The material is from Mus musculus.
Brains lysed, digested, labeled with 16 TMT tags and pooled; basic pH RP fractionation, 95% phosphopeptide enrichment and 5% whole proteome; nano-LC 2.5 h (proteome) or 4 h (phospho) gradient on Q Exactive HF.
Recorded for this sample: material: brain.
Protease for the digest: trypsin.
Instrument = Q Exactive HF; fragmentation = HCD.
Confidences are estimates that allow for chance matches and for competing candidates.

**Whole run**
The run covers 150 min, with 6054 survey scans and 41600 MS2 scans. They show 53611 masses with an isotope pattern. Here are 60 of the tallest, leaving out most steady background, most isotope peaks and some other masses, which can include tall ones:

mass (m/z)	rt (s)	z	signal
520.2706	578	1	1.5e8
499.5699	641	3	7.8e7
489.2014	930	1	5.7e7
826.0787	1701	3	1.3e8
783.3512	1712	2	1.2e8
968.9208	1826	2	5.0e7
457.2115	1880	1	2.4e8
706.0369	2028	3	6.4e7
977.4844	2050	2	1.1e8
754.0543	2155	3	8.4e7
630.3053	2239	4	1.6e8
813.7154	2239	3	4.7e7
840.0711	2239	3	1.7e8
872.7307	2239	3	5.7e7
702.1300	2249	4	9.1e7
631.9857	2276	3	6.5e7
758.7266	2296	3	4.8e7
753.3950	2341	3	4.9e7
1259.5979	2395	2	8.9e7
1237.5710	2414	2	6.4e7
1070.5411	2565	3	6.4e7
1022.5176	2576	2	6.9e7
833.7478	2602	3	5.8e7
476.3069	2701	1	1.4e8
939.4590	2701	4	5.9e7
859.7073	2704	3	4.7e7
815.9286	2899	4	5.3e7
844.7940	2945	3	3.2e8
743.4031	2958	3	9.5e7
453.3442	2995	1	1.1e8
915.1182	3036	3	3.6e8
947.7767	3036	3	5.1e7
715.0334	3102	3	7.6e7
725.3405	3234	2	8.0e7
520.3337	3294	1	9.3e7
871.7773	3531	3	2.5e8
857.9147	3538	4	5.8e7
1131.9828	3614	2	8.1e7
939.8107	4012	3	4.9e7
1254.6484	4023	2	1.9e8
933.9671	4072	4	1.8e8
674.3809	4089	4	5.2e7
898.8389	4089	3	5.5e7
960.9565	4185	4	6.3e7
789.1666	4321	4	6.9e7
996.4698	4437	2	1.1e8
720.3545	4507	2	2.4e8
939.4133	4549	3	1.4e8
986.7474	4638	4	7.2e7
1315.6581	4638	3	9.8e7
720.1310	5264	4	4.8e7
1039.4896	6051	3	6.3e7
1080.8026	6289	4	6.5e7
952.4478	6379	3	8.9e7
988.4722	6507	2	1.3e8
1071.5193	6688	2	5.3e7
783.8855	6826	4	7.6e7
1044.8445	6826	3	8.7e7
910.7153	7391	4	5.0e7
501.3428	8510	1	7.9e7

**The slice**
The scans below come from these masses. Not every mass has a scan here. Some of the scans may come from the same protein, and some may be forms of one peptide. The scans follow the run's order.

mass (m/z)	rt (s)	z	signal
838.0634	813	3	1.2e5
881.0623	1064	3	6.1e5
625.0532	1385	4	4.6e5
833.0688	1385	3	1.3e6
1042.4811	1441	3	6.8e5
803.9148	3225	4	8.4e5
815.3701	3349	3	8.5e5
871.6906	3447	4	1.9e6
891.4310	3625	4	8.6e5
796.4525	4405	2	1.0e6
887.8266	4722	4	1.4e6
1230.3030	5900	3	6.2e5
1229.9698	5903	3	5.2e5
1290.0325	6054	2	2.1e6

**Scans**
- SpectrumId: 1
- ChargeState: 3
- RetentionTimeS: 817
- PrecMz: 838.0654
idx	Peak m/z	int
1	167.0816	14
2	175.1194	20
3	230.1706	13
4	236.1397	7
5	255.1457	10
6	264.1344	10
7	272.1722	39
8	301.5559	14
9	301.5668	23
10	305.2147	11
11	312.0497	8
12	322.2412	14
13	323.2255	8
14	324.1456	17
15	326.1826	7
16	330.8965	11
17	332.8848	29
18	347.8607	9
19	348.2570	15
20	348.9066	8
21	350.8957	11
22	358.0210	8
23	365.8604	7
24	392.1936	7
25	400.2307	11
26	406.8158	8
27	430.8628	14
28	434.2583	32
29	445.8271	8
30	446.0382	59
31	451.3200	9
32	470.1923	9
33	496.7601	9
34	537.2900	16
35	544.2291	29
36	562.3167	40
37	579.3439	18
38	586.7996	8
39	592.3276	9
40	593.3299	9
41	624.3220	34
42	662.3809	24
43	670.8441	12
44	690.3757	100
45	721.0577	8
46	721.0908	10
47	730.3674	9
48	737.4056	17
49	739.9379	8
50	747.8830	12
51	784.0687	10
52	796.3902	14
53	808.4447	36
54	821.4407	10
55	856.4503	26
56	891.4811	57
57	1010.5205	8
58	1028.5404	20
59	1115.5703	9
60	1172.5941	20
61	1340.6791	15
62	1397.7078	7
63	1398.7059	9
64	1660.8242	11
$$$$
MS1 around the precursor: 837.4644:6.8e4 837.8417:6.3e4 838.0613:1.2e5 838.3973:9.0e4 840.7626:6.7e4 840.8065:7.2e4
Candidate: (tmtpro)-EQQPSPGPAGS(ph)HM(ox)AISHQPR [likely]; (tmtpro)-EQQPS(ph)PGPAGSHM(ox)AISHQPR [unlikely]
The site of the modification is ambiguous.
Protein: MKIAA0450 protein (mKIAA0450, Q6ZQB0)
Fragment assignments, assuming the first: 175.1194 -> y1, 272.1722 -> y2, 400.2307 -> y3, 537.2900 -> y4, 624.3220 -> y5, 737.4056 -> y6, 808.4447 -> y7, 434.2583 -> b1, 562.3167 -> b2, 690.3757 -> b3, 1028.5404 -> b7, 255.1457 -> y2-NH3, 891.4811 -> y8-CH4SO, 856.4503 -> b5-H2O, 1010.5205 -> b7-H2O, 730.3674 -> b12-H3PO4^2+, 662.3809 -> a3, 305.2147 -> cleaved tag

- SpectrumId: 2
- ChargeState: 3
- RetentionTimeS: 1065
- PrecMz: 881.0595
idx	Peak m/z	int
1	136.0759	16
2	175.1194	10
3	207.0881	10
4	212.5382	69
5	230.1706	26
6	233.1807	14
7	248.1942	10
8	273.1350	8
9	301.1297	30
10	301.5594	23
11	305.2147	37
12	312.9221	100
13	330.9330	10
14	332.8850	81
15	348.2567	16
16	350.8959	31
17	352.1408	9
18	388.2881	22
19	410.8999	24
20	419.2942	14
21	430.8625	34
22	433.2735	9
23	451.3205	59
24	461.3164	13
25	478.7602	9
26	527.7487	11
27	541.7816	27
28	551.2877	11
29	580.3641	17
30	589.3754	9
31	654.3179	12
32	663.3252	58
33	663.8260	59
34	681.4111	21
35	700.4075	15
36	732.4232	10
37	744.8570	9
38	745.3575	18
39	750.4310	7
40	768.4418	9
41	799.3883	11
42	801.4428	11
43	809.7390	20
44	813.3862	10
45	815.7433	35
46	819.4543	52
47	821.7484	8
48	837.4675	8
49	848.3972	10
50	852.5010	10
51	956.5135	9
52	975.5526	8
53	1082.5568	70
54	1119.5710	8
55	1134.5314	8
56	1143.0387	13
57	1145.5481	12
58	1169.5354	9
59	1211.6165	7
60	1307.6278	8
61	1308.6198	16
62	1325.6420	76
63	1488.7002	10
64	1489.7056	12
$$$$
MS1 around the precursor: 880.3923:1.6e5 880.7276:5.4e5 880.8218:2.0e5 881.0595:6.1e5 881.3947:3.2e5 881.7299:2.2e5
Candidate: (tmtpro)-RQQYSDQDYHS(ph)S(ph)TEK(tmtpro) via the M+1 peak [confident]
Protein: Tight junction protein 2 (Tjp2, Q9Z0U1)
Fragment assignments: 451.3205 -> y1, 580.3641 -> y2, 681.4111 -> y3, 461.3164 -> b1, 589.3754 -> b2, 1082.5568 -> b6, 541.7816 -> b6^2+, 1325.6420 -> b8, 663.3252 -> b8^2+, 1488.7002 -> b9, 744.8570 -> b9^2+, 813.3862 -> b10^2+, 750.4310 -> y4-H3PO4, 527.7487 -> y6-H3PO4^2+, 700.4075 -> b3-NH3, 1307.6278 -> b8-H2O, 1308.6198 -> b8-NH3, 654.3179 -> b8-H2O^2+, 136.0759 -> imm Y, 305.2147 -> cleaved tag, 663.8260 -> b8^2+ 13C, 745.3575 -> b9^2+ 13C, 1489.7056 -> b9 13C

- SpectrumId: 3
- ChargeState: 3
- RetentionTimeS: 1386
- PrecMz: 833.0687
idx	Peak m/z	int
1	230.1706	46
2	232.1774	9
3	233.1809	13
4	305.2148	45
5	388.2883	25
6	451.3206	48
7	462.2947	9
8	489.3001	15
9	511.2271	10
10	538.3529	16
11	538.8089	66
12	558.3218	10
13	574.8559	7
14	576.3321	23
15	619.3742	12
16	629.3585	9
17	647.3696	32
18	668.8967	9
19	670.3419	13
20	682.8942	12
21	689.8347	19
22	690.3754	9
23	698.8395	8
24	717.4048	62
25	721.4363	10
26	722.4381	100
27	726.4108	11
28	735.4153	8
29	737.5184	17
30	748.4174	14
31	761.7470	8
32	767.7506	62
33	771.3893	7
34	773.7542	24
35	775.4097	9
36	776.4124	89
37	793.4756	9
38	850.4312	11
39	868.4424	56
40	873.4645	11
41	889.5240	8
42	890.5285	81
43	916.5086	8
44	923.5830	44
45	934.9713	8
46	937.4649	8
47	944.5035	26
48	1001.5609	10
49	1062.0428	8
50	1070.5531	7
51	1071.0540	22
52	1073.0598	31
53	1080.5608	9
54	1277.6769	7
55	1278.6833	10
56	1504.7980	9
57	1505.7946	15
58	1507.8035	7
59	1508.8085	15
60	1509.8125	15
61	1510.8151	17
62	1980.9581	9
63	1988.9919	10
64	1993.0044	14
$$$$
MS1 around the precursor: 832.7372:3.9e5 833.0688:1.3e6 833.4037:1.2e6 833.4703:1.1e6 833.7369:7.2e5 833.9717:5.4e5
Candidate: (tmtpro)-EQQPS(ph)PGPAGSHMAISHQPR via the M+1 peak [unlikely]; (tmtpro)-EQQPSPGPAGSHMAIS(ph)HQPR via the M+1 peak [unlikely]; (tmtpro)-SPDHNGEDNFARDFM(ox)RLR [unlikely]
Protein: MKIAA0450 protein (mKIAA0450, Q6ZQB0), if the peptide is right
Fragment assignments, assuming the first: 690.3754 -> b3, 305.2148 -> cleaved tag

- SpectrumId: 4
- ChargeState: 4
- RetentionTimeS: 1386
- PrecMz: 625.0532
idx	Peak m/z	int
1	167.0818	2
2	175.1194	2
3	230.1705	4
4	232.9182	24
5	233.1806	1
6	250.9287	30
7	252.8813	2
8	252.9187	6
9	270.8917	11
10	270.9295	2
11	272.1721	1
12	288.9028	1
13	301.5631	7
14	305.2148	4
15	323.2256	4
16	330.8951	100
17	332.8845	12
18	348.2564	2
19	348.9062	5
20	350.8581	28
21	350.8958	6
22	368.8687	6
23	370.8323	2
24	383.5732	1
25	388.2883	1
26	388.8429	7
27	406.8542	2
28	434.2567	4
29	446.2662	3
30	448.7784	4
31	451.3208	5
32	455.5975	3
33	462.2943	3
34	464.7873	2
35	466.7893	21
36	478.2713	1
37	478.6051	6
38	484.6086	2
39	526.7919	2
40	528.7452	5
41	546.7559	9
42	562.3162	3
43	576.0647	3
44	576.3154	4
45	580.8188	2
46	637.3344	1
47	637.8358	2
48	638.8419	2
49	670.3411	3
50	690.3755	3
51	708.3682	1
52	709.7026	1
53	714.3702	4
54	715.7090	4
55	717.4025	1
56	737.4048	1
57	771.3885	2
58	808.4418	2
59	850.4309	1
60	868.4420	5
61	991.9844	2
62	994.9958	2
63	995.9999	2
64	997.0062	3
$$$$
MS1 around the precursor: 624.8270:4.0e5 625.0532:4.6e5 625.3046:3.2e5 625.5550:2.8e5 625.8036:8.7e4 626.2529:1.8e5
Candidate: (tmtpro)-EQQPS(ph)PGPAGSHMAISHQPR via the M+1 peak [possible]; (tmtpro)-EQQPSPGPAGS(ph)HMAISHQPR via the M+1 peak [unlikely]
The site of the modification is ambiguous.
Protein: MKIAA0450 protein (mKIAA0450, Q6ZQB0), if the peptide is right
Fragment assignments, assuming the first: 175.1194 -> y1, 272.1721 -> y2, 737.4048 -> y6, 808.4418 -> y7, 434.2567 -> b1, 562.3162 -> b2, 690.3755 -> b3, 305.2148 -> cleaved tag

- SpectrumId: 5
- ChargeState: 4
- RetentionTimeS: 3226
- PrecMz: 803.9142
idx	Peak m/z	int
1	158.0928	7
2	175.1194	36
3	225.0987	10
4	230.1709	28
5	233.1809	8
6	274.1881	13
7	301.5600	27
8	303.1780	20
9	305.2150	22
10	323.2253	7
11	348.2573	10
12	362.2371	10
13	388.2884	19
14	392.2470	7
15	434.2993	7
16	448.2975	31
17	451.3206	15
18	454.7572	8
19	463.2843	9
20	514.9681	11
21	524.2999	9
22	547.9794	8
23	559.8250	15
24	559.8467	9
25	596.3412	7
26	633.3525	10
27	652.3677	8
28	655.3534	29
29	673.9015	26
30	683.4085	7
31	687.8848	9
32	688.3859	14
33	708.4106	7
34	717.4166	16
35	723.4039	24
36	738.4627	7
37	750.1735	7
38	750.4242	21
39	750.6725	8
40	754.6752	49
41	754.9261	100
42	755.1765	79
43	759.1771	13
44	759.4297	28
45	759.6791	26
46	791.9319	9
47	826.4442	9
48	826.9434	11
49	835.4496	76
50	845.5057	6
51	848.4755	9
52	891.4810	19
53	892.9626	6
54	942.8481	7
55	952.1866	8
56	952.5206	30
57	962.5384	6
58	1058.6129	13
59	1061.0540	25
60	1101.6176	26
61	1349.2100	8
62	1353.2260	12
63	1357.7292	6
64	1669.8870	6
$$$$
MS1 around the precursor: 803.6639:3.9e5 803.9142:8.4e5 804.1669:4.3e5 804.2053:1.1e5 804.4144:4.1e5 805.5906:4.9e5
Candidate: (tmtpro)-GTK(tmtpro)PGS(ph)LDSHAAGQPLPRPSVS(ph)QR via the M+1 peak [possible]; (tmtpro)-GTK(tmtpro)PGS(ph)LDSHAAGQPLPRPS(ph)VSQR via the M+1 peak [possible]
The site of the modification is ambiguous.
Protein: MKIAA0450 protein (mKIAA0450, Q6ZQB0)
Fragment assignments, assuming the first: 175.1194 -> y1, 303.1780 -> y2, 362.2371 -> b1, 463.2843 -> b2, 448.2975 -> b3^2+, 158.0928 -> y1-NH3, 655.3534 -> y6-H3PO4, 454.7572 -> y8-H3PO4^2+, 559.8250 -> y10-H3PO4^2+, 652.3677 -> y12-H3PO4^2+, 687.8848 -> y13-H3PO4^2+, 723.4039 -> y14-H3PO4^2+, 791.9319 -> y15-H3PO4^2+, 1669.8870 -> y16-H3PO4, 835.4496 -> y16-H3PO4^2+, 892.9626 -> y17-H3PO4^2+, 559.8467 -> b6-H3PO4^2+, 673.9015 -> b8-H3PO4^2+, 717.4166 -> b9-H3PO4^2+, 305.2150 -> cleaved tag, 688.3859 -> y13-H3PO4^2+ 13C

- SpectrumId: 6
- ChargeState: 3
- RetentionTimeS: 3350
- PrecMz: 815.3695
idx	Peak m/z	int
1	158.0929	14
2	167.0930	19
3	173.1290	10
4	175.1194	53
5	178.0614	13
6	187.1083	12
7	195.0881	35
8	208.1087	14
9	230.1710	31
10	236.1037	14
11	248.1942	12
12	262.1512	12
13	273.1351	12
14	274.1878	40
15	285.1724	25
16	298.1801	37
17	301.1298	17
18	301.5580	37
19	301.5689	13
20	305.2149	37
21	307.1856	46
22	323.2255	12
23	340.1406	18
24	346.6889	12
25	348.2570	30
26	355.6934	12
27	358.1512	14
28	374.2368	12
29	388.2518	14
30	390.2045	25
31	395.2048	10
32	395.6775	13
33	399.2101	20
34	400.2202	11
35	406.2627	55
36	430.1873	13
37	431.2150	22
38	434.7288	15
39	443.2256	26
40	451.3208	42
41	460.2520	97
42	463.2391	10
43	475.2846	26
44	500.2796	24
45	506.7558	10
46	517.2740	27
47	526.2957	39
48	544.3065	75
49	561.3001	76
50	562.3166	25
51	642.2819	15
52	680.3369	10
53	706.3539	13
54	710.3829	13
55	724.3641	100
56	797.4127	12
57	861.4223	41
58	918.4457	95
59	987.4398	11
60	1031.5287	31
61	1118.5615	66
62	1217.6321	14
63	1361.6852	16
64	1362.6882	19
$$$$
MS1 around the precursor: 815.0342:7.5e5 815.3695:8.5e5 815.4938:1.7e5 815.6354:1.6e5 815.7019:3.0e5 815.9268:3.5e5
Candidate: unknown

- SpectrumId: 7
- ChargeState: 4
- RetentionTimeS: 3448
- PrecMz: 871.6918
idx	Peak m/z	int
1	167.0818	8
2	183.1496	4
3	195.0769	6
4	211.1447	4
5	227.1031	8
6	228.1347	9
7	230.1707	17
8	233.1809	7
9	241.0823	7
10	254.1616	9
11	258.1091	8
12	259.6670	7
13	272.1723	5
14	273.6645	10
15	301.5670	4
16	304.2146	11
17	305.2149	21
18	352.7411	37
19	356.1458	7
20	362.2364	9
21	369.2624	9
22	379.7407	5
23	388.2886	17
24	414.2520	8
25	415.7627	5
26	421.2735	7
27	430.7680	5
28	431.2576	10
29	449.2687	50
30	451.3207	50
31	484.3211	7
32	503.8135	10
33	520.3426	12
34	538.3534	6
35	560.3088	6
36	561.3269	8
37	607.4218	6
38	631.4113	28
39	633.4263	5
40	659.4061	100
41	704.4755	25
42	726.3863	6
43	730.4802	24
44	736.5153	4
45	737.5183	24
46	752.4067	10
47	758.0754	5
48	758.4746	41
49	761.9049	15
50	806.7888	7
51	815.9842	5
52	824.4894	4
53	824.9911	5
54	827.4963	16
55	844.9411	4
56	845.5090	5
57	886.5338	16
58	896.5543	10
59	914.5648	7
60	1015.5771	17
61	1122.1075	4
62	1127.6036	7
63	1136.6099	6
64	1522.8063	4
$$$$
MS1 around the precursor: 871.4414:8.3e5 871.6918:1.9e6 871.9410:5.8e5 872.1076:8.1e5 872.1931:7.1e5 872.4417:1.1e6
Candidate: (tmtpro)-GSPIVQEPEEAS(ph)EPK(tmtpro)EESS(ph)PRK(tmtpro) via the M+1 peak [probable]; (tmtpro)-GSPIVQEPEEAS(ph)EPK(tmtpro)EES(ph)SPRK(tmtpro) via the M+1 peak [unlikely]
The site of the modification is ambiguous.
Protein: Ankyrin-2 (Ank2, Q8C8R3)
Fragment assignments, assuming the first: 451.3207 -> y1, 607.4218 -> y2, 304.2146 -> y2^2+, 704.4755 -> y3, 352.7411 -> y3^2+, 362.2364 -> b1, 449.2687 -> b2, 659.4061 -> b4, 758.4746 -> b5, 886.5338 -> b6, 1015.5771 -> b7, 430.7680 -> y5-H3PO4^2+, 824.4894 -> y9-H3PO4^2+, 431.2576 -> b2-H2O, 421.2735 -> a2, 631.4113 -> a4, 730.4802 -> a5, 183.1496 -> internal PI-CO, 211.1447 -> internal PI, 227.1031 -> internal EP, 228.1347 -> internal VQ, 254.1616 -> internal PR, 258.1091 -> internal QE, 356.1458 -> internal EPE, 305.2149 -> cleaved tag, 824.9911 -> y9-H3PO4^2+ 13C

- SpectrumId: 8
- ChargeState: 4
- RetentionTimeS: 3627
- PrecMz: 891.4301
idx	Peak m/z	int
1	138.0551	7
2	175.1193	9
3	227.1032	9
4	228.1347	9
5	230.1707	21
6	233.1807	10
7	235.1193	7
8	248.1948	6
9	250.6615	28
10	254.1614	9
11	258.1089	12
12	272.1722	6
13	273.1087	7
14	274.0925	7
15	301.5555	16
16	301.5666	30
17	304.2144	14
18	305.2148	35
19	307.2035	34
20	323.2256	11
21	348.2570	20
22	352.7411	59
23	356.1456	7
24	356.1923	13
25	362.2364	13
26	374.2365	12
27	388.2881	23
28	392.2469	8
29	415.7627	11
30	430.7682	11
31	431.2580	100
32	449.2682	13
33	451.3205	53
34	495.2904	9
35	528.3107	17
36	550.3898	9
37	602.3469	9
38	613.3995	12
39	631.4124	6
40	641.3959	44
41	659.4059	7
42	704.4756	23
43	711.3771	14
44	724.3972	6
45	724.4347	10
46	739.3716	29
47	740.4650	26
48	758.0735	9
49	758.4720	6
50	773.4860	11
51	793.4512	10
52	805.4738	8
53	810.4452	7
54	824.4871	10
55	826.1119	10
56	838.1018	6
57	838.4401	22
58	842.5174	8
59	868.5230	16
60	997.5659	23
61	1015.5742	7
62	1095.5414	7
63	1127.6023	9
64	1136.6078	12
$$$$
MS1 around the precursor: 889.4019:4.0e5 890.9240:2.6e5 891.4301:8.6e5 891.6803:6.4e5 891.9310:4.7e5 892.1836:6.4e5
Candidate: (tmtpro)-GS(ph)PIVQEPEEAS(ph)EPK(tmtpro)EESS(ph)PRK(tmtpro) [probable]
Protein: Ankyrin-2 (Ank2, Q8C8R3)
Fragment assignments: 451.3205 -> y1, 304.2144 -> y2^2+, 704.4756 -> y3, 352.7411 -> y3^2+, 362.2364 -> b1, 739.3716 -> b4, 838.4401 -> b5, 1095.5414 -> b7, 430.7682 -> y5-H3PO4^2+, 495.2904 -> y6-H3PO4^2+, 824.4871 -> y9-H3PO4^2+, 431.2580 -> b2-H3PO4, 528.3107 -> b3-H3PO4, 641.3959 -> b4-H3PO4, 740.4650 -> b5-H3PO4, 868.5230 -> b6-H3PO4, 997.5659 -> b7-H3PO4, 711.3771 -> a4, 810.4452 -> a5, 227.1032 -> internal EP, 228.1347 -> internal VQ, 254.1614 -> internal PR, 258.1089 -> internal QE, 356.1456 -> internal EPE, 659.4059 -> internal EPK(tmtpro), 305.2148 -> cleaved tag

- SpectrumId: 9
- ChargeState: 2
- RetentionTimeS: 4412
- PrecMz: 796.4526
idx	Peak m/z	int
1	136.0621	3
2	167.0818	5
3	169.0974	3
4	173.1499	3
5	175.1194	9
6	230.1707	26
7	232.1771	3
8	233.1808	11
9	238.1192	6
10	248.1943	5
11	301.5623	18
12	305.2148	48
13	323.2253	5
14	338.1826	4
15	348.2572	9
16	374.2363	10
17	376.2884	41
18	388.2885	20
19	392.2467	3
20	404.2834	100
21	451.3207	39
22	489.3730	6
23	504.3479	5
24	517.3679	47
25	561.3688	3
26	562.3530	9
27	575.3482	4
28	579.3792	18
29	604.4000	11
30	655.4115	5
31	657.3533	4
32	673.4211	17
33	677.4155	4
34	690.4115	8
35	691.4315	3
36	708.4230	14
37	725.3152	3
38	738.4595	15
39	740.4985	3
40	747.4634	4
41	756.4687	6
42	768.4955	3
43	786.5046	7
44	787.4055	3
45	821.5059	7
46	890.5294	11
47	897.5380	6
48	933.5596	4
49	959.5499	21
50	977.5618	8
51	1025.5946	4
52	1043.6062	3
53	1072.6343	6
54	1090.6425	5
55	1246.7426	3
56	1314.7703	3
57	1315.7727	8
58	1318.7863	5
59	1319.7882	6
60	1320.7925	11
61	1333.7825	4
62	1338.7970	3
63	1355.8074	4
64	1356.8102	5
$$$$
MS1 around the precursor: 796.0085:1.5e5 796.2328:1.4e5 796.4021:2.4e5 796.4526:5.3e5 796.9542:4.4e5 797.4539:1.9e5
Candidate: (tmtpro)-VISS(ph)IEQK(tmtpro) [confident]
Protein: 14-3-3 protein gamma (Ywhag, P61982) (or a close relative)
Fragment assignments: 451.3207 -> y1, 579.3792 -> y2, 708.4230 -> y3, 821.5059 -> y4, 404.2834 -> b1, 517.3679 -> b2, 604.4000 -> b3, 561.3688 -> y2-H2O, 562.3530 -> y2-NH3, 690.4115 -> y3-H2O, 890.5294 -> y5-H3PO4, 977.5618 -> y6-H3PO4, 1090.6425 -> y7-H3PO4, 673.4211 -> b4-H3PO4, 786.5046 -> b5-H3PO4, 1043.6062 -> b7-H3PO4, 376.2884 -> a1, 489.3730 -> a2, 747.4634 -> p-H3PO4^2+, 305.2148 -> cleaved tag

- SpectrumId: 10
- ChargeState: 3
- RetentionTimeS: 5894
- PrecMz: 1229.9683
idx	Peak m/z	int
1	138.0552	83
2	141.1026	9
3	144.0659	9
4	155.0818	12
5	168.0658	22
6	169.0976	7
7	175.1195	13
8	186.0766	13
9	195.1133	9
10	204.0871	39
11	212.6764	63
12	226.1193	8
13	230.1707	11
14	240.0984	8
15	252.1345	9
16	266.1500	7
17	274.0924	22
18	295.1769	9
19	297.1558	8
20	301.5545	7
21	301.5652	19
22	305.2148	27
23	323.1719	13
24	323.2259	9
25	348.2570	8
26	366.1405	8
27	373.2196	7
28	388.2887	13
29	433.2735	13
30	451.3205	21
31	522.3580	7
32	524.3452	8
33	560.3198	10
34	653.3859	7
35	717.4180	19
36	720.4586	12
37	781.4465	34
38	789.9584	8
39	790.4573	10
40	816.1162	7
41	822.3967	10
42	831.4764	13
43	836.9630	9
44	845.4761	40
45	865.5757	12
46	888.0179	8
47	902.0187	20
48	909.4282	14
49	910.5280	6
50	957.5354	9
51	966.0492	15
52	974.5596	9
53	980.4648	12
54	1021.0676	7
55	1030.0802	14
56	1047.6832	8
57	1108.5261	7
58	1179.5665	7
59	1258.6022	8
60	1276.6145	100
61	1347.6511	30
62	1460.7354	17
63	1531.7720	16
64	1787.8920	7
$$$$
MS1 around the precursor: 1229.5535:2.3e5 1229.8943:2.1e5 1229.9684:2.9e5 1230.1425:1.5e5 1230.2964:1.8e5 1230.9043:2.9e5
Candidate: (tmtpro)-QK(tmtpro)IS(ph)EEQQQLQQALAPAQASSSSSTPTR [confident]
Protein: Golgin subfamily A member 4 (Golga4, Q91VW5)
Fragment assignments: 175.1195 -> y1, 373.2196 -> y3, 822.3967 -> y8, 909.4282 -> y9, 980.4648 -> y10, 1108.5261 -> y11, 1179.5665 -> y12, 1276.6145 -> y13, 1347.6511 -> y14, 1460.7354 -> y15, 433.2735 -> b1, 865.5757 -> b2, 1258.6022 -> y13-H2O, 1047.6832 -> b4-H3PO4, 524.3452 -> b4-H3PO4^2+, 653.3859 -> b6-H3PO4^2+, 717.4180 -> b7-H3PO4^2+, 781.4465 -> b8-H3PO4^2+, 845.4761 -> b9-H3PO4^2+, 902.0187 -> b10-H3PO4^2+, 966.0492 -> b11-H3PO4^2+, 1030.0802 -> b12-H3PO4^2+, 141.1026 -> internal AP-CO, 169.0976 -> internal AP, 297.1558 -> internal PAQ, 305.2148 -> cleaved tag

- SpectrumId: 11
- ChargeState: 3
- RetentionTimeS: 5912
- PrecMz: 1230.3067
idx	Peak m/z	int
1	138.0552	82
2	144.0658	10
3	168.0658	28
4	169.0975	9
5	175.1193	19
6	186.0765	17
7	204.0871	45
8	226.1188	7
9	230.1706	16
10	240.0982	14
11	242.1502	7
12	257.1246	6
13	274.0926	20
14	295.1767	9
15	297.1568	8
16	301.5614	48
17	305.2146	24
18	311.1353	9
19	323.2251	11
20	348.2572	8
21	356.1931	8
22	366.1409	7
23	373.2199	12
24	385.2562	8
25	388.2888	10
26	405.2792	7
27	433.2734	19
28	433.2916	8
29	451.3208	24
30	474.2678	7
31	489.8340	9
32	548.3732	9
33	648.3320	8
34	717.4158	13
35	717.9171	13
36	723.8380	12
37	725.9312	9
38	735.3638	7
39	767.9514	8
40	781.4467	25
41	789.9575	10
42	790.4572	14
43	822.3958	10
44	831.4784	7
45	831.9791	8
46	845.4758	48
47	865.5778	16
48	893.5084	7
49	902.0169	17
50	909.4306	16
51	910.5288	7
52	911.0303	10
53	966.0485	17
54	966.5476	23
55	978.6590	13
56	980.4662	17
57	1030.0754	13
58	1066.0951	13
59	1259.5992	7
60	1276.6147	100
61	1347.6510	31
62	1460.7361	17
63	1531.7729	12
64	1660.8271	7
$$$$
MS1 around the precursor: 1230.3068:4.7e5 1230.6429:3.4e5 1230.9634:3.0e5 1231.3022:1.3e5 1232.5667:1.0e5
Candidate: (tmtpro)-QK(tmtpro)IS(ph)EEQQQLQQALAPAQASSSSSTPTR via the M+1 peak [confident]
Protein: Golgin subfamily A member 4 (Golga4, Q91VW5)
Fragment assignments: 175.1193 -> y1, 373.2199 -> y3, 474.2678 -> y4, 648.3320 -> y6, 735.3638 -> y7, 822.3958 -> y8, 909.4306 -> y9, 980.4662 -> y10, 1276.6147 -> y13, 1347.6510 -> y14, 1460.7361 -> y15, 433.2734 -> b1, 865.5778 -> b2, 433.2916 -> b2^2+, 978.6590 -> b3, 489.8340 -> b3^2+, 356.1931 -> y3-NH3, 1259.5992 -> y13-NH3, 717.4158 -> b7-H3PO4^2+, 781.4467 -> b8-H3PO4^2+, 845.4758 -> b9-H3PO4^2+, 902.0169 -> b10-H3PO4^2+, 966.0485 -> b11-H3PO4^2+, 1030.0754 -> b12-H3PO4^2+, 405.2792 -> a1, 169.0975 -> internal AP, 242.1502 -> internal QL, 257.1246 -> internal QQ, 297.1568 -> internal PAQ, 305.2146 -> cleaved tag, 717.9171 -> b7-H3PO4^2+ 13C, 966.5476 -> b11-H3PO4^2+ 13C

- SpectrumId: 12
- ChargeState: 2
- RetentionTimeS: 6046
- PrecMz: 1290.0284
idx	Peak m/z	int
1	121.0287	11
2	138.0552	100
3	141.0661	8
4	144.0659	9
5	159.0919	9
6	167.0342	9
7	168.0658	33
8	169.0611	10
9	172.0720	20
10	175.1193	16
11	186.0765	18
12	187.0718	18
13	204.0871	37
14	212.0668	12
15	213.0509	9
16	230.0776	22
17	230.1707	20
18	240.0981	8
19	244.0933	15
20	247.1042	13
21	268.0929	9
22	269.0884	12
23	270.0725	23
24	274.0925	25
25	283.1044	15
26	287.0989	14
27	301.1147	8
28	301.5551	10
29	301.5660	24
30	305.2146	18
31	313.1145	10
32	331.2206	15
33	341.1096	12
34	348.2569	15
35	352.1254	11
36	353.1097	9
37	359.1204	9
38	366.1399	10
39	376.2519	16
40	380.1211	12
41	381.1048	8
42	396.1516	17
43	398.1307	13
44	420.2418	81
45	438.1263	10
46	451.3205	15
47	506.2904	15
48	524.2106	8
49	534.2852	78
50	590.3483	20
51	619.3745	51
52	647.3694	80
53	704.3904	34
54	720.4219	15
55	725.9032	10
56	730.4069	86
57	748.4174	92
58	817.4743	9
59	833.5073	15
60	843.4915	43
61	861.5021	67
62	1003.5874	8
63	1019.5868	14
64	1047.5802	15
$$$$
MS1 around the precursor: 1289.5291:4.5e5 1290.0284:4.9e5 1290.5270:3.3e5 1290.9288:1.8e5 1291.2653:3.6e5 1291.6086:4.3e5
Candidate: (tmtpro)-DNLTLWT(ph)SDQQDDDGGEGNN via the M+1 peak [unlikely]; (tmtpro)-DNLTLWTS(ph)DQQDDDGGEGNN via the M+1 peak [unlikely]; (tmtpro)-DNLTLWT(ph)SDQQ(deam)DDDGGEGNN [unlikely]; (tmtpro)-DNLTLWT(ph)SDQ(deam)QDDDGGEGNN [unlikely]
Protein: 14-3-3 protein gamma (Ywhag, P61982)
Fragment assignments, assuming the first: 247.1042 -> y2, 420.2418 -> b1, 534.2852 -> b2, 647.3694 -> b3, 748.4174 -> b4, 861.5021 -> b5, 1047.5802 -> b6, 230.0776 -> y2-NH3, 287.0989 -> y3-NH3, 730.4069 -> b4-H2O, 843.4915 -> b5-H2O, 506.2904 -> a2, 619.3745 -> a3, 720.4219 -> a4, 833.5073 -> a5, 1019.5868 -> a6, 169.0611 -> internal GE-H2O, 172.0720 -> internal GN, 187.0718 -> internal GE, 244.0933 -> internal DQ, 283.1044 -> internal EGN-H2O, 301.1147 -> internal EGN, 359.1204 -> internal QDD, 159.0919 -> imm W, 305.2146 -> cleaved tag

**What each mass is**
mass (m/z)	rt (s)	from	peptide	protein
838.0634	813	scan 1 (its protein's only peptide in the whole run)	(tmtpro)-EQQPSPGPAGS(ph)HM(ox)AISHQPR (site uncertain)	MKIAA0450 protein (Q6ZQB0) (rests on one peptide)
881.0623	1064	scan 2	(tmtpro)-RQQYSDQDYHS(ph)S(ph)TEK(tmtpro) via the M+1 peak	Tjp2
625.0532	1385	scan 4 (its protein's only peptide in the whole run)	(tmtpro)-EQQPS(ph)PGPAGSHMAISHQPR via the M+1 peak (only a guess)	MKIAA0450 protein (Q6ZQB0), if the peptide is right (rests on one peptide)
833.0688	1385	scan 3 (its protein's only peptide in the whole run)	(tmtpro)-EQQPS(ph)PGPAGSHMAISHQPR via the M+1 peak (only a guess)	MKIAA0450 protein (Q6ZQB0), if the peptide is right (rests on one peptide)
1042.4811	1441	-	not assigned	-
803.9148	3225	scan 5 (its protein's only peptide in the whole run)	(tmtpro)-GTK(tmtpro)PGS(ph)LDSHAAGQPLPRPSVS(ph)QR via the M+1 peak (site uncertain)	MKIAA0450 protein (Q6ZQB0) (rests on one peptide)
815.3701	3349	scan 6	not assigned	-
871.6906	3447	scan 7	(tmtpro)-GSPIVQEPEEAS(ph)EPK(tmtpro)EESS(ph)PRK(tmtpro) via the M+1 peak (site uncertain)	Ank2
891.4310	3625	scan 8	(tmtpro)-GS(ph)PIVQEPEEAS(ph)EPK(tmtpro)EESS(ph)PRK(tmtpro)	Ank2
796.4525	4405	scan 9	(tmtpro)-VISS(ph)IEQK(tmtpro)	Ywhag (or a close relative)
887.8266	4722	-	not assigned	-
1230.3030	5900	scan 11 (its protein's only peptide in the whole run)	(tmtpro)-QK(tmtpro)IS(ph)EEQQQLQQALAPAQASSSSSTPTR via the M+1 peak	Golga4 (rests on one peptide)
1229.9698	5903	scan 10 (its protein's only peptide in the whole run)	(tmtpro)-QK(tmtpro)IS(ph)EEQQQLQQALAPAQASSSSSTPTR	Golga4 (rests on one peptide)
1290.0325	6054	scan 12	(tmtpro)-DNLTLWT(ph)SDQQDDDGGEGNN via the M+1 peak (modification uncertain)	Ywhag

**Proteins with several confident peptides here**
- Scans 1 and 5: 2 peptides of MKIAA0450 protein (mKIAA0450, Q6ZQB0). These scans cover residues 15-38 and 154-173 of its 701 residues. Scans 3 and 4 may belong here too.
- Scans 9 and 12: 2 peptides of 14-3-3 protein gamma (Ywhag, P61982). These scans cover residues 62-69 and 228-247 of its 247 residues. 1 of the peptides could also come from a close relative.